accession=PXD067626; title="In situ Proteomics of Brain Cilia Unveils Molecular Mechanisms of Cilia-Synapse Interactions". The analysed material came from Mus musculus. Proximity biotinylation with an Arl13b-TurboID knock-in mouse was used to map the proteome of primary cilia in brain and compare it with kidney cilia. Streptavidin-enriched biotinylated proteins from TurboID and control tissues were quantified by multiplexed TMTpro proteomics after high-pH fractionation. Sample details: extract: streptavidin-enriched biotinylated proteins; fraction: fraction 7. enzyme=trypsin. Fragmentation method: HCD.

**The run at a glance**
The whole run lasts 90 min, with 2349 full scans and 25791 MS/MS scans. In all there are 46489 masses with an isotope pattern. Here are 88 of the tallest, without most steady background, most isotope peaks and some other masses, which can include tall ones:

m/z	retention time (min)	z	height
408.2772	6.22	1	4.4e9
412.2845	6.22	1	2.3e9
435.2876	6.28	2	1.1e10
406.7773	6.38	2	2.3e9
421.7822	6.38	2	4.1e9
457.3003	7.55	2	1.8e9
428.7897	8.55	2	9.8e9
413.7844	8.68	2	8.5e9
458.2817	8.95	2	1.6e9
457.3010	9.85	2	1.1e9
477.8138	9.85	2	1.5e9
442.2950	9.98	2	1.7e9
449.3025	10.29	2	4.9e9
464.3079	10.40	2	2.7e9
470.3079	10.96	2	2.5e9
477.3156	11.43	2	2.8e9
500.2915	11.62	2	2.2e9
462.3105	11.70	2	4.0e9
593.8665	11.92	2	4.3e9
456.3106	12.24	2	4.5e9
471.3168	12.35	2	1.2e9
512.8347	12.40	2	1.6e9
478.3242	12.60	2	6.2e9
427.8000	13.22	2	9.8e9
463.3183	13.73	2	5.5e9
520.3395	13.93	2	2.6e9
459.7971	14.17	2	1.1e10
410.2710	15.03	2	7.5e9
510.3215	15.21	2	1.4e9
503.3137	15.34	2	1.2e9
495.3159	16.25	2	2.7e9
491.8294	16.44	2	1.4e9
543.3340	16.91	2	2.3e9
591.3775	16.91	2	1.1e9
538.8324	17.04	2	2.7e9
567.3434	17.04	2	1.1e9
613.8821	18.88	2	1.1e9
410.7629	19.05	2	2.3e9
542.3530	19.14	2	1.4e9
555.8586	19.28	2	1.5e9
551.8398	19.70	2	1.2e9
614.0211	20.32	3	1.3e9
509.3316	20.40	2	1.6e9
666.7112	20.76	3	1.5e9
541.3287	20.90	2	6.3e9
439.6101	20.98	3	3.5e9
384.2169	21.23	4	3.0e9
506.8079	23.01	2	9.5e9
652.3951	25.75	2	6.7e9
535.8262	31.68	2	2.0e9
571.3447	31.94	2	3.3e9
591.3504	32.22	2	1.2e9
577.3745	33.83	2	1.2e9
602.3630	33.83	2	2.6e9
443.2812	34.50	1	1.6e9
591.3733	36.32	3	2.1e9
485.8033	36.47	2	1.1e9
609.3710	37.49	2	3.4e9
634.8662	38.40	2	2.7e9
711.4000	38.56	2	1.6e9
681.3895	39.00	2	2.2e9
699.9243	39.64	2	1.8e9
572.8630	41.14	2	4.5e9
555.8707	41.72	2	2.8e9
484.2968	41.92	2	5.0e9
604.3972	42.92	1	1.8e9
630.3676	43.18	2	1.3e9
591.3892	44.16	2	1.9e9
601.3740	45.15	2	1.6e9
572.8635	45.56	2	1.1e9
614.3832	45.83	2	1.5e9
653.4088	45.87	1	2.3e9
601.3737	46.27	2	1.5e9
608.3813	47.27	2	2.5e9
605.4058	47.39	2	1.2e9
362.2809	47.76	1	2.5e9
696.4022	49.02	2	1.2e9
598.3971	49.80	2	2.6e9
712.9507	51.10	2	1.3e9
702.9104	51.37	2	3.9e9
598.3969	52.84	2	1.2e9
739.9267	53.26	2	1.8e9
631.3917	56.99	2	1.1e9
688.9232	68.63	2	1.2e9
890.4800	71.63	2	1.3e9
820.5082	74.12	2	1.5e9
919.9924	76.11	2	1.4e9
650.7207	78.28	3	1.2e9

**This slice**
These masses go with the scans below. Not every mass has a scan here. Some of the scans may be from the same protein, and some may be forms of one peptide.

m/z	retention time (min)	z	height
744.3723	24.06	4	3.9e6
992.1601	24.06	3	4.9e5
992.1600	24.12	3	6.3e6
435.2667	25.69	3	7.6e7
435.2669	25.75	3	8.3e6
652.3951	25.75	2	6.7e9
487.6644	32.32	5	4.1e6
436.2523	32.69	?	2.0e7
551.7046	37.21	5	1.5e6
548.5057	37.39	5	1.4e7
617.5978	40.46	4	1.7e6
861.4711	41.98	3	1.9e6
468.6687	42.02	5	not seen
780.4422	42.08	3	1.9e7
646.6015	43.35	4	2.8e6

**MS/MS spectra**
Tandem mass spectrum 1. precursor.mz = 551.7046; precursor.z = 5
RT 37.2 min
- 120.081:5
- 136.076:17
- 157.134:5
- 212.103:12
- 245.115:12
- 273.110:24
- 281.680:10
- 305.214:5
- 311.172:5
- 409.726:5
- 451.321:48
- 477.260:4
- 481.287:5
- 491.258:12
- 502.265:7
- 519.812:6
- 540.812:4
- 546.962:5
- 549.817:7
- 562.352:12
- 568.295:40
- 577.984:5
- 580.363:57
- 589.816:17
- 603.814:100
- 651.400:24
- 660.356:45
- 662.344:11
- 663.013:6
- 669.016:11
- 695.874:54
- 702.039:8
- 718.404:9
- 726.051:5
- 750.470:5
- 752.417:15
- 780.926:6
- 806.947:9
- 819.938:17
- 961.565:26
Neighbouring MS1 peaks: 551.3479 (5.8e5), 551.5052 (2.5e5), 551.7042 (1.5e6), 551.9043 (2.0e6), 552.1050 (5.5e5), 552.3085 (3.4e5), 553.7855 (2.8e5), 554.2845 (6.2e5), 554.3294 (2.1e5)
Call: (tmtpro)-RDQNYPGAIAIH(ox)HPNVAEK(tmtpro) - 0.80 / (tmtpro)-RDQNYPGAIAIHH(ox)PNVAEK(tmtpro) - 0.10
Positional isomers that this scan does not fully resolve.
Peak annotations (first sequence): 451.321: y1 | 580.363: y2 | 651.400: y3 | 750.470: y4 | 961.565: y6 | 481.287: y6(2+) | 549.817: y7(2+) | 718.404: y10(2+) | 409.726: b4(2+) | 491.258: b5(2+) | 568.295: b7(2+) | 603.814: b8(2+) | 660.356: b9(2+) | 695.874: b10(2+) | 752.417: b11(2+) | 669.016: b15(3+) | 702.039: b16(3+) | 562.352: y2-18 | 281.680: y2-18(2+) | 540.812: y7-18(2+) | 819.938: b12-18(2+) | 212.103: PN internal | 311.172: PNV internal | 136.076: imm(Y) | 305.214: tag ion

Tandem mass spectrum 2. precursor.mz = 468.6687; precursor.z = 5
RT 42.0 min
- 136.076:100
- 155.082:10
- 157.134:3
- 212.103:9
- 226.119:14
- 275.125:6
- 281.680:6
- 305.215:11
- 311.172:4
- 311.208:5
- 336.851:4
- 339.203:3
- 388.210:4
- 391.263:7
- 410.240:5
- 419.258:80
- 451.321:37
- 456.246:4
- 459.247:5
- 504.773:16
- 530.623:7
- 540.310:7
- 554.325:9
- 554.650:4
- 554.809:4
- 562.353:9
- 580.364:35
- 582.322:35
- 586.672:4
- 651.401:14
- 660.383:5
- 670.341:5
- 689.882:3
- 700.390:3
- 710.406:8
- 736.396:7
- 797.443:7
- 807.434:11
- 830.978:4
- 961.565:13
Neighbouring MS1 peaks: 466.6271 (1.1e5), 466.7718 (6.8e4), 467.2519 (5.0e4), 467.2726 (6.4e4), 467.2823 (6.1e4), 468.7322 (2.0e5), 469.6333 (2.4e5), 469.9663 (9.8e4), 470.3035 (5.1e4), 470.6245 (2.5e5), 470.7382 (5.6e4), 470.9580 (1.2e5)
Call: (tmtpro)-NYPGAIAIHHPNVAEK(tmtpro) - 0.99
Peak annotations: 451.321: y1 | 580.364: y2 | 651.401: y3 | 961.565: y6 | 710.406: y10(2+) | 830.978: y13(2+) | 554.325: y13(3+) | 586.672: y14(3+) | 419.258: b1 | 582.322: b2 | 736.396: b4 | 807.434: b5 | 689.882: b10(2+) | 530.623: b12(3+) | 562.353: y2-18 | 281.680: y2-18(2+) | 391.263: a1 | 155.082: PG internal | 212.103: PN internal | 226.119: PGA internal | 275.125: HH internal | 311.172: PNV internal | 339.203: PGAI internal | 388.210: IHH internal | 410.240: PGAIA internal | 459.247: AIHH internal | 136.076: imm(Y) | 305.215: tag ion

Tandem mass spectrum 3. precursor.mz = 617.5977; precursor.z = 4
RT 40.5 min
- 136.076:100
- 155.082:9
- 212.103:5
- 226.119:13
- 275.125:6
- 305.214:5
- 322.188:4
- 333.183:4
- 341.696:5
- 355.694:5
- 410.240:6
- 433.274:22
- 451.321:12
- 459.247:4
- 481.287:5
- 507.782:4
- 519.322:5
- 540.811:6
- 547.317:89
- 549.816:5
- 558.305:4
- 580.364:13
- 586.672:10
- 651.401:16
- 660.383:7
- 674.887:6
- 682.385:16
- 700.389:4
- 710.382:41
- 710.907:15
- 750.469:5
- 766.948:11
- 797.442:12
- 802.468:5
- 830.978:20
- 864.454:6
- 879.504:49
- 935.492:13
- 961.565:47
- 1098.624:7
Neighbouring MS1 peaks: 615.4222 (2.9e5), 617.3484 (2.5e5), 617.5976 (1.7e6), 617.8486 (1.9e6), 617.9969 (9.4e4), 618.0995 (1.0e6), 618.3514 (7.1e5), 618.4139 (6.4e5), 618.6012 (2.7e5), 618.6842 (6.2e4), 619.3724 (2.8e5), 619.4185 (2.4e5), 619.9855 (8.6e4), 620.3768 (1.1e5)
Compared with scan 2, this peptide measures about 128.05 Da heavier. Shared peaks include that scan's y1, y2, y3, y6, y13(2+) and y14(3+). Shifted by that mass: scan 2's b1 to 547.317 (b2 here), b2 to 710.382 (b3 here), b4 to 864.454 (b5 here), b5 to 935.492 (b6 here).
Call: (tmtpro)-QNYPGAIAIHHPNVAEK(tmtpro) - 0.99
Peak annotations: 451.321: y1 | 580.364: y2 | 651.401: y3 | 750.469: y4 | 961.565: y6 | 481.287: y6(2+) | 1098.624: y7 | 549.816: y7(2+) | 674.887: y9(2+) | 766.948: y11(2+) | 802.468: y12(2+) | 830.978: y13(2+) | 879.504: y14(2+) | 586.672: y14(3+) | 433.274: b1 | 547.317: b2 | 710.382: b3 | 864.454: b5 | 935.492: b6 | 540.811: y7-18(2+) | 519.322: a2 | 682.385: a3 | 155.082: PG internal | 212.103: PN internal | 226.119: PGA internal | 275.125: HH internal | 322.188: AIH internal | 410.240: PGAIA internal | 459.247: AIHH internal | 136.076: imm(Y) | 305.214: tag ion

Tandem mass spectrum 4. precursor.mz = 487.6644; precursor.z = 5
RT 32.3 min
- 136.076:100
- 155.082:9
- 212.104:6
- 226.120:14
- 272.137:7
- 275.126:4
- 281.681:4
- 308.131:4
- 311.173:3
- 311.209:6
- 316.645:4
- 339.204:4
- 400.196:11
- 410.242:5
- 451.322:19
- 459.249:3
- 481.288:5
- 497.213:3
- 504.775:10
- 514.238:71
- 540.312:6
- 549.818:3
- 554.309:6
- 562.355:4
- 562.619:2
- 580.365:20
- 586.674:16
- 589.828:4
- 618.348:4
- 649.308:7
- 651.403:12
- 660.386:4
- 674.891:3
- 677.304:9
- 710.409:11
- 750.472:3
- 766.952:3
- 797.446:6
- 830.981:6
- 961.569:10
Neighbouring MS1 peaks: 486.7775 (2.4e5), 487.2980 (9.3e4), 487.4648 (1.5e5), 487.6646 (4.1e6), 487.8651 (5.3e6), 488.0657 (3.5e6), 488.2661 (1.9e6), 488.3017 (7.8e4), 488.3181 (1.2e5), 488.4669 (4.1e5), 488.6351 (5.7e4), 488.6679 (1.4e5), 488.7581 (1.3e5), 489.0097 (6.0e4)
Compared with scan 3, this peptide measures about 33.08 Da lighter. Recurring here: scan 3's y4, y6, y6(2+), y7(2+), y9(2+), y11(2+), y13(2+) and y14(3+). Moved by the same mass: scan 3's b1 to 400.196 (b3 here), b2 to 514.238 (b4 here), b3 to 677.304 (b5 here).
Call: RDQNYPGAIAIHHPNVAEK(tmtpro) - 0.99
Peak annotations: 451.322: y1 | 580.365: y2 | 651.403: y3 | 750.472: y4 | 961.569: y6 | 481.288: y6(2+) | 549.818: y7(2+) | 618.348: y8(2+) | 674.891: y9(2+) | 710.409: y10(2+) | 766.952: y11(2+) | 830.981: y13(2+) | 586.674: y14(3+) | 272.137: b2 | 400.196: b3 | 514.238: b4 | 677.304: b5 | 562.355: y2-18 | 281.681: y2-18(2+) | 497.213: b4-17 | 649.308: a5 | 155.082: PG internal | 212.104: PN internal | 226.120: PGA internal | 275.126: HH internal | 311.173: PNV internal | 339.204: PGAI internal | 410.242: PGAIA internal | 459.249: AIHH internal | 136.076: imm(Y)

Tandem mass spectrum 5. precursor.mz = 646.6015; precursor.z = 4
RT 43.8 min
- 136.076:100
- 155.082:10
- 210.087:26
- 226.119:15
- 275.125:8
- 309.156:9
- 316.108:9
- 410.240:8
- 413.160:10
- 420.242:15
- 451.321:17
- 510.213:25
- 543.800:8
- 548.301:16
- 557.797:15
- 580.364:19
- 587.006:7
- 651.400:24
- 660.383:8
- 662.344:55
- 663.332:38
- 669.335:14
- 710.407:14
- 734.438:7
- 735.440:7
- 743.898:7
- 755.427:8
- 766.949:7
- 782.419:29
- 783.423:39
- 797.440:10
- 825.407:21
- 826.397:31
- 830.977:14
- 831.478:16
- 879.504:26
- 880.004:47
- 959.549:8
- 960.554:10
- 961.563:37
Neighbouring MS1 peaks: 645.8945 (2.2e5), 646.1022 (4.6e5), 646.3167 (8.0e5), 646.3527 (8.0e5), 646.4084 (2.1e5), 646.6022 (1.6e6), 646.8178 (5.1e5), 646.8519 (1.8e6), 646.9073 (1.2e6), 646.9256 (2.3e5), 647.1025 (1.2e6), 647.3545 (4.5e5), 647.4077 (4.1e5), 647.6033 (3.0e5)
Relative to scan 3, the neutral mass is about 116.02 Da heavier. The peaks in common include scan 3's y1, y2, y3, y6, y11(2+), y13(2+) and y14(2+). Moved by the same mass: scan 3's b2 to 663.332 (b3 here), b3 to 826.397 (b4 here).
Call: (tmtpro)-DQN(deam)YPGAIAIHHPNVAEK(tmtpro) - 0.85 / (tmtpro)-DQNYPGAIAIHHPNVAEK(tmtpro) isolated at M+1 - 0.05
The 1 Da shift has two readings: isotope or deamidation.
Peak annotations (first sequence): 451.321: y1 | 580.364: y2 | 651.400: y3 | 961.563: y6 | 710.407: y10(2+) | 766.949: y11(2+) | 830.977: y13(2+) | 879.504: y14(2+) | 420.242: b1 | 548.301: b2 | 663.332: b3 | 826.397: b4 | 155.082: PG internal | 226.119: PGA internal | 275.125: HH internal | 410.240: PGAIA internal | 136.076: imm(Y) | 831.478: y13(2+)+i | 880.004: y14(2+)+i

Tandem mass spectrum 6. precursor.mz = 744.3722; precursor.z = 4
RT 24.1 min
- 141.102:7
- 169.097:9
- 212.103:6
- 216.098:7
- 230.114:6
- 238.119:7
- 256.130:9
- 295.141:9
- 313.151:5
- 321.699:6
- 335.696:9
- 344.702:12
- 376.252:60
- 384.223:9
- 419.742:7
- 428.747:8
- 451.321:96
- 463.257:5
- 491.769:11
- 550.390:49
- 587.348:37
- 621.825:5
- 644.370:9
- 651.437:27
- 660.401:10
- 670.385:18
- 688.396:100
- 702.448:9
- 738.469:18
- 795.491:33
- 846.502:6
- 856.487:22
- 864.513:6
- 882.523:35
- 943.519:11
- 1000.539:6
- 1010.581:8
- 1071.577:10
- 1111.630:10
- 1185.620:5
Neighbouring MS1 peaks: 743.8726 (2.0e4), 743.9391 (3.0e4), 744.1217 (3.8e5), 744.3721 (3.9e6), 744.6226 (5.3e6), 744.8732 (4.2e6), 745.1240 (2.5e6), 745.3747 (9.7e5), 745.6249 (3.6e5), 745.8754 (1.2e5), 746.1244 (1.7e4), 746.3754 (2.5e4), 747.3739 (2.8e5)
Call: (tmtpro)-APNTPASGANGDGSM(ox)SQTQSGSTVK(tmtpro) - 0.99
Peak annotations: 451.321: y1 | 550.390: y2 | 651.437: y3 | 738.469: y4 | 795.491: y5 | 882.523: y6 | 1010.581: y7 | 1111.630: y8 | 376.252: b1 | 587.348: b3 | 688.396: b4 | 856.487: b6 | 943.519: b7 | 1000.539: b8 | 1071.577: b9 | 1185.620: b10 | 864.513: y6-18 | 670.385: b4-18 | 660.401: a4 | 141.102: PA-28 internal | 169.097: PA internal | 212.103: PN internal | 216.098: NT internal | 230.114: QT internal | 238.119: PAS-18 internal | 256.130: PAS internal | 295.141: PNT-18 internal | 313.151: PNT internal

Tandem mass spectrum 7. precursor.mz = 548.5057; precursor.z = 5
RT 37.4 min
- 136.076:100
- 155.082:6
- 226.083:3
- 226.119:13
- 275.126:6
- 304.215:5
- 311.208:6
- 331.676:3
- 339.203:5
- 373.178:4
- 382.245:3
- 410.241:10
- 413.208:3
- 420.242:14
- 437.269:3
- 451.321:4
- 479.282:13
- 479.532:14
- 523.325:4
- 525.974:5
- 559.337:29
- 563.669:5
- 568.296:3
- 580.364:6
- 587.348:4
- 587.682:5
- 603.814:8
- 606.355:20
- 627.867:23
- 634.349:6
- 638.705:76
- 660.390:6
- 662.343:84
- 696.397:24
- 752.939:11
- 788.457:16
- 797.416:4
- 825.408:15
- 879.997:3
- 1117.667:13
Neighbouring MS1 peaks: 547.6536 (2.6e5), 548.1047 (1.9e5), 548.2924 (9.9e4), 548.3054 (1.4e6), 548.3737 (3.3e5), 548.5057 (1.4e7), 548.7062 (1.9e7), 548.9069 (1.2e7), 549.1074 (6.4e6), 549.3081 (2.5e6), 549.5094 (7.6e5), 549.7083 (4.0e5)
Call: (tmtpro)-DQNYPGAIAIHHPNVAEK(tmtpro)R - 0.99
Peak annotations: 304.215: y2(2+) | 1117.667: y7 | 559.337: y7(2+) | 627.867: y8(2+) | 696.397: y9(2+) | 752.939: y10(2+) | 788.457: y11(2+) | 525.974: y11(3+) | 563.669: y12(3+) | 587.348: y13(3+) | 606.355: y14(3+) | 638.705: y15(3+) | 420.242: b1 | 662.343: b3 | 825.408: b4 | 634.349: a3 | 797.416: a4 | 155.082: PG internal | 226.119: PGA internal | 275.126: HH internal | 339.203: PGAI internal | 410.241: PGAIA internal | 523.325: PGAIAI internal | 136.076: imm(Y) | 587.682: y13(3+)+i

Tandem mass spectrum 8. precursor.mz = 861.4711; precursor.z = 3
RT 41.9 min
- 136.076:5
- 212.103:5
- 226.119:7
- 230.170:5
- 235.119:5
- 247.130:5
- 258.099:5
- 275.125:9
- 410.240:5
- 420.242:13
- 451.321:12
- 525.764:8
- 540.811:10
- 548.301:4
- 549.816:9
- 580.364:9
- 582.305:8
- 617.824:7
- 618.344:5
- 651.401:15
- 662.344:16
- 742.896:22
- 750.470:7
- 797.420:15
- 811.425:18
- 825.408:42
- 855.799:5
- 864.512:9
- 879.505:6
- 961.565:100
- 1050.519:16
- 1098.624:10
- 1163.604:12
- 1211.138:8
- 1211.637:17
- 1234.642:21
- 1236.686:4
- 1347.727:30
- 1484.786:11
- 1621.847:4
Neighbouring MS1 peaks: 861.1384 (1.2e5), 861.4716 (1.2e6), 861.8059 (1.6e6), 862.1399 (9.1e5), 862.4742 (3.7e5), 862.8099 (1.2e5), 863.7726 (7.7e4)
Against scan 5, the neutral mass is about 0.99 Da lighter. Recurring here: that scan's b1, b2, y1, y2, y3, y6 and y14(2+). Moved by the same mass: that scan's b3 to 662.344, b4 to 825.408.
Call: (tmtpro)-DQNYPGAIAIHHPNVAEK(tmtpro) - 0.99
Peak annotations: 451.321: y1 | 580.364: y2 | 651.401: y3 | 750.470: y4 | 864.512: y5 | 961.565: y6 | 1098.624: y7 | 549.816: y7(2+) | 618.344: y8(2+) | 879.505: y14(2+) | 420.242: b1 | 548.301: b2 | 662.344: b3 | 825.408: b4 | 1050.519: b7 | 1163.604: b8 | 1234.642: b9 | 1347.727: b10 | 1484.786: b11 | 742.896: b11(2+) | 1621.847: b12 | 811.425: b12(2+) | 540.811: y7-18(2+) | 855.799: precursor-17(3+) | 212.103: PN internal | 226.119: PGA internal | 235.119: HP internal | 247.130: HH-28 internal | 275.125: HH internal | 410.240: PGAIA internal | 136.076: imm(Y)

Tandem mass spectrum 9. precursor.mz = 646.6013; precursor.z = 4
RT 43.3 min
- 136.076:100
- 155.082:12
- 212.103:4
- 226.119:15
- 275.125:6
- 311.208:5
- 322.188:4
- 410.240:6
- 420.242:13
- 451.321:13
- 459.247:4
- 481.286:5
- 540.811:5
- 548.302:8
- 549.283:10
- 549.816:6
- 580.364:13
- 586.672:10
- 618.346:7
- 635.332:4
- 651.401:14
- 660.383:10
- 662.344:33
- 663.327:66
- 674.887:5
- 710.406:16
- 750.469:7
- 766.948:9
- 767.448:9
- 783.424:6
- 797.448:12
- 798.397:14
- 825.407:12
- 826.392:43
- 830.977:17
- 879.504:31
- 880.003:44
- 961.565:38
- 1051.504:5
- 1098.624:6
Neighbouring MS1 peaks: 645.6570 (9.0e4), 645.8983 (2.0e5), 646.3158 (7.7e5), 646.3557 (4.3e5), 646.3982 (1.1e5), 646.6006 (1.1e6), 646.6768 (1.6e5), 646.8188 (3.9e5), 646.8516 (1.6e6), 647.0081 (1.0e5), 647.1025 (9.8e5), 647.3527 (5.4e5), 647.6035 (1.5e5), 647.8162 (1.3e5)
The same precursor as scan 5 and at about the same time. Recurring here: scan 5's y1, y2, y3, y6, y10(2+), y11(2+), y13(2+) and y14(2+).
Call: (tmtpro)-DQN(deam)YPGAIAIHHPNVAEK(tmtpro) - 0.85 / (tmtpro)-DQ(deam)NYPGAIAIHHPNVAEK(tmtpro) - 0.15
Positional isomers that this scan does not fully resolve.
Peak annotations (first sequence): 451.321: y1 | 580.364: y2 | 651.401: y3 | 750.469: y4 | 961.565: y6 | 481.286: y6(2+) | 1098.624: y7 | 549.816: y7(2+) | 618.346: y8(2+) | 674.887: y9(2+) | 710.406: y10(2+) | 766.948: y11(2+) | 830.977: y13(2+) | 879.504: y14(2+) | 586.672: y14(3+) | 420.242: b1 | 548.302: b2 | 663.327: b3 | 826.392: b4 | 1051.504: b7 | 540.811: y7-18(2+) | 635.332: a3 | 798.397: a4 | 155.082: PG internal | 212.103: PN internal | 226.119: PGA internal | 275.125: HH internal | 322.188: AIH internal | 410.240: PGAIA internal | 459.247: AIHH internal | 136.076: imm(Y) | 767.448: y11(2+)+i | 880.003: y14(2+)+i

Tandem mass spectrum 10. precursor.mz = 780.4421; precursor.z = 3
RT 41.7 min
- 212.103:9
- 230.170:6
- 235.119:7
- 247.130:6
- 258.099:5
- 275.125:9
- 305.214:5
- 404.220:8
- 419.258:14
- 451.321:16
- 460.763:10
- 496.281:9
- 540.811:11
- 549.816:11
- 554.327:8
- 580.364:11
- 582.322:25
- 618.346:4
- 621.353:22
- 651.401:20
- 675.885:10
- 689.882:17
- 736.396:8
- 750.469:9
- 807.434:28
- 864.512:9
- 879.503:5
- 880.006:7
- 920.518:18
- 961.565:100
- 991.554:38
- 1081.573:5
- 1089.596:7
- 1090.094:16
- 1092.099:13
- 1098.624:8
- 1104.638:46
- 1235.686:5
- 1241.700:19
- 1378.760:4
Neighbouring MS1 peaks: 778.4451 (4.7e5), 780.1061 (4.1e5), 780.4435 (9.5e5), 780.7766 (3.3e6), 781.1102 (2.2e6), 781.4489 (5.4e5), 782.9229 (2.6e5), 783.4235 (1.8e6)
Same neutral mass as scan 2, in a different charge state and at about the same time. Recurring here: that scan's b2, b4, b5, b10(2+), y1, y2, y3 and y6.
Call: (tmtpro)-NYPGAIAIHHPNVAEK(tmtpro) - 0.99
Peak annotations: 451.321: y1 | 580.364: y2 | 651.401: y3 | 750.469: y4 | 864.512: y5 | 961.565: y6 | 1098.624: y7 | 549.816: y7(2+) | 1235.686: y8 | 618.346: y8(2+) | 879.503: y14(2+) | 419.258: b1 | 582.322: b2 | 736.396: b4 | 807.434: b5 | 920.518: b6 | 991.554: b7 | 1104.638: b8 | 1241.700: b9 | 621.353: b9(2+) | 1378.760: b10 | 689.882: b10(2+) | 540.811: y7-18(2+) | 554.327: a2 | 212.103: PN internal | 235.119: HP internal | 247.130: HH-28 internal | 275.125: HH internal | 305.214: tag ion | 880.006: y14(2+)+i

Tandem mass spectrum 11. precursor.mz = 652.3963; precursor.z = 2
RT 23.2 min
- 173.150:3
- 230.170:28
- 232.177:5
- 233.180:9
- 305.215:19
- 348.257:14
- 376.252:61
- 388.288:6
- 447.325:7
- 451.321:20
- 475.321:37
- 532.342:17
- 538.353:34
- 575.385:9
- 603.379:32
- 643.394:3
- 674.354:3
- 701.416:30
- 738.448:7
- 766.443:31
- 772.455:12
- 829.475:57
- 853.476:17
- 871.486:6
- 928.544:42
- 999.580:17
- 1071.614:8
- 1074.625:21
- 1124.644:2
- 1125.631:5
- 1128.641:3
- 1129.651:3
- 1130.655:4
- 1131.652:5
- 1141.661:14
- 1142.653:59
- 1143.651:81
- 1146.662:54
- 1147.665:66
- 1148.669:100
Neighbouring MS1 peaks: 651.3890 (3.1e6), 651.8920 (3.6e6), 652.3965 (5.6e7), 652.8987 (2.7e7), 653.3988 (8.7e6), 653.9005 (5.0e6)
Call: (tmtpro)-AVGAYSK(tmtpro) - 0.99
Peak annotations: 451.321: y1 | 538.353: y2 | 701.416: y3 | 772.455: y4 | 829.475: y5 | 928.544: y6 | 376.252: b1 | 475.321: b2 | 532.342: b3 | 603.379: b4 | 766.443: b5 | 853.476: b6 | 348.257: a1 | 447.325: a2 | 575.385: a4 | 738.448: a5 | 643.394: precursor-18(2+) | 305.215: tag ion

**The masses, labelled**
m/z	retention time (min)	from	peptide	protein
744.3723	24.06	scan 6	(tmtpro)-APNTPASGANGDGSM(ox)SQTQSGSTVK(tmtpro)	Protease 1 (P15636) of Achromobacter lyticus, a contaminant
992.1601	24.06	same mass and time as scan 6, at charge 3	(tmtpro)-APNTPASGANGDGSM(ox)SQTQSGSTVK(tmtpro)	Protease 1 (P15636) of Achromobacter lyticus, a contaminant
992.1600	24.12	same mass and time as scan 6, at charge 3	(tmtpro)-APNTPASGANGDGSM(ox)SQTQSGSTVK(tmtpro)	Protease 1 (P15636) of Achromobacter lyticus, a contaminant
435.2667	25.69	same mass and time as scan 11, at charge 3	(tmtpro)-AVGAYSK(tmtpro)	Protease 1 (P15636) of Achromobacter lyticus, a contaminant
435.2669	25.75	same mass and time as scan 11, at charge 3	(tmtpro)-AVGAYSK(tmtpro)	Protease 1 (P15636) of Achromobacter lyticus, a contaminant
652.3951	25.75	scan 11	(tmtpro)-AVGAYSK(tmtpro)	Protease 1 (P15636) of Achromobacter lyticus, a contaminant
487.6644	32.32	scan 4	RDQNYPGAIAIHHPNVAEK(tmtpro)	Protease 1 (P15636) of Achromobacter lyticus, a contaminant
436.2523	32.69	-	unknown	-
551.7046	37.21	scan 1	(tmtpro)-RDQNYPGAIAIH(ox)HPNVAEK(tmtpro) (site uncertain)	Protease 1 (P15636) of Achromobacter lyticus, a contaminant
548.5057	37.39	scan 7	(tmtpro)-DQNYPGAIAIHHPNVAEK(tmtpro)R	Protease 1 (P15636) of Achromobacter lyticus, a contaminant
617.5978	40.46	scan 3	(tmtpro)-QNYPGAIAIHHPNVAEK(tmtpro)	Protease 1 (P15636) of Achromobacter lyticus, a contaminant
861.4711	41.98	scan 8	(tmtpro)-DQNYPGAIAIHHPNVAEK(tmtpro)	Protease 1 (P15636) of Achromobacter lyticus, a contaminant
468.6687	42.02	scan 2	(tmtpro)-NYPGAIAIHHPNVAEK(tmtpro)	Protease 1 (P15636) of Achromobacter lyticus, a contaminant
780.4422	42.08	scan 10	(tmtpro)-NYPGAIAIHHPNVAEK(tmtpro)	Protease 1 (P15636) of Achromobacter lyticus, a contaminant
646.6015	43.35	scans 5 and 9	(tmtpro)-DQN(deam)YPGAIAIHHPNVAEK(tmtpro)	Protease 1 (P15636) of Achromobacter lyticus, a contaminant

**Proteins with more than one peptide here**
- Scans 1, 2, 3, 4, 5, 6, 7, 8, 9, 10 and 11: 7 peptides of Protease 1 (P15636, Achromobacter lyticus), a common contaminant. These scans cover residues 229-235, 287-311 and 342-361 of its 653 residues.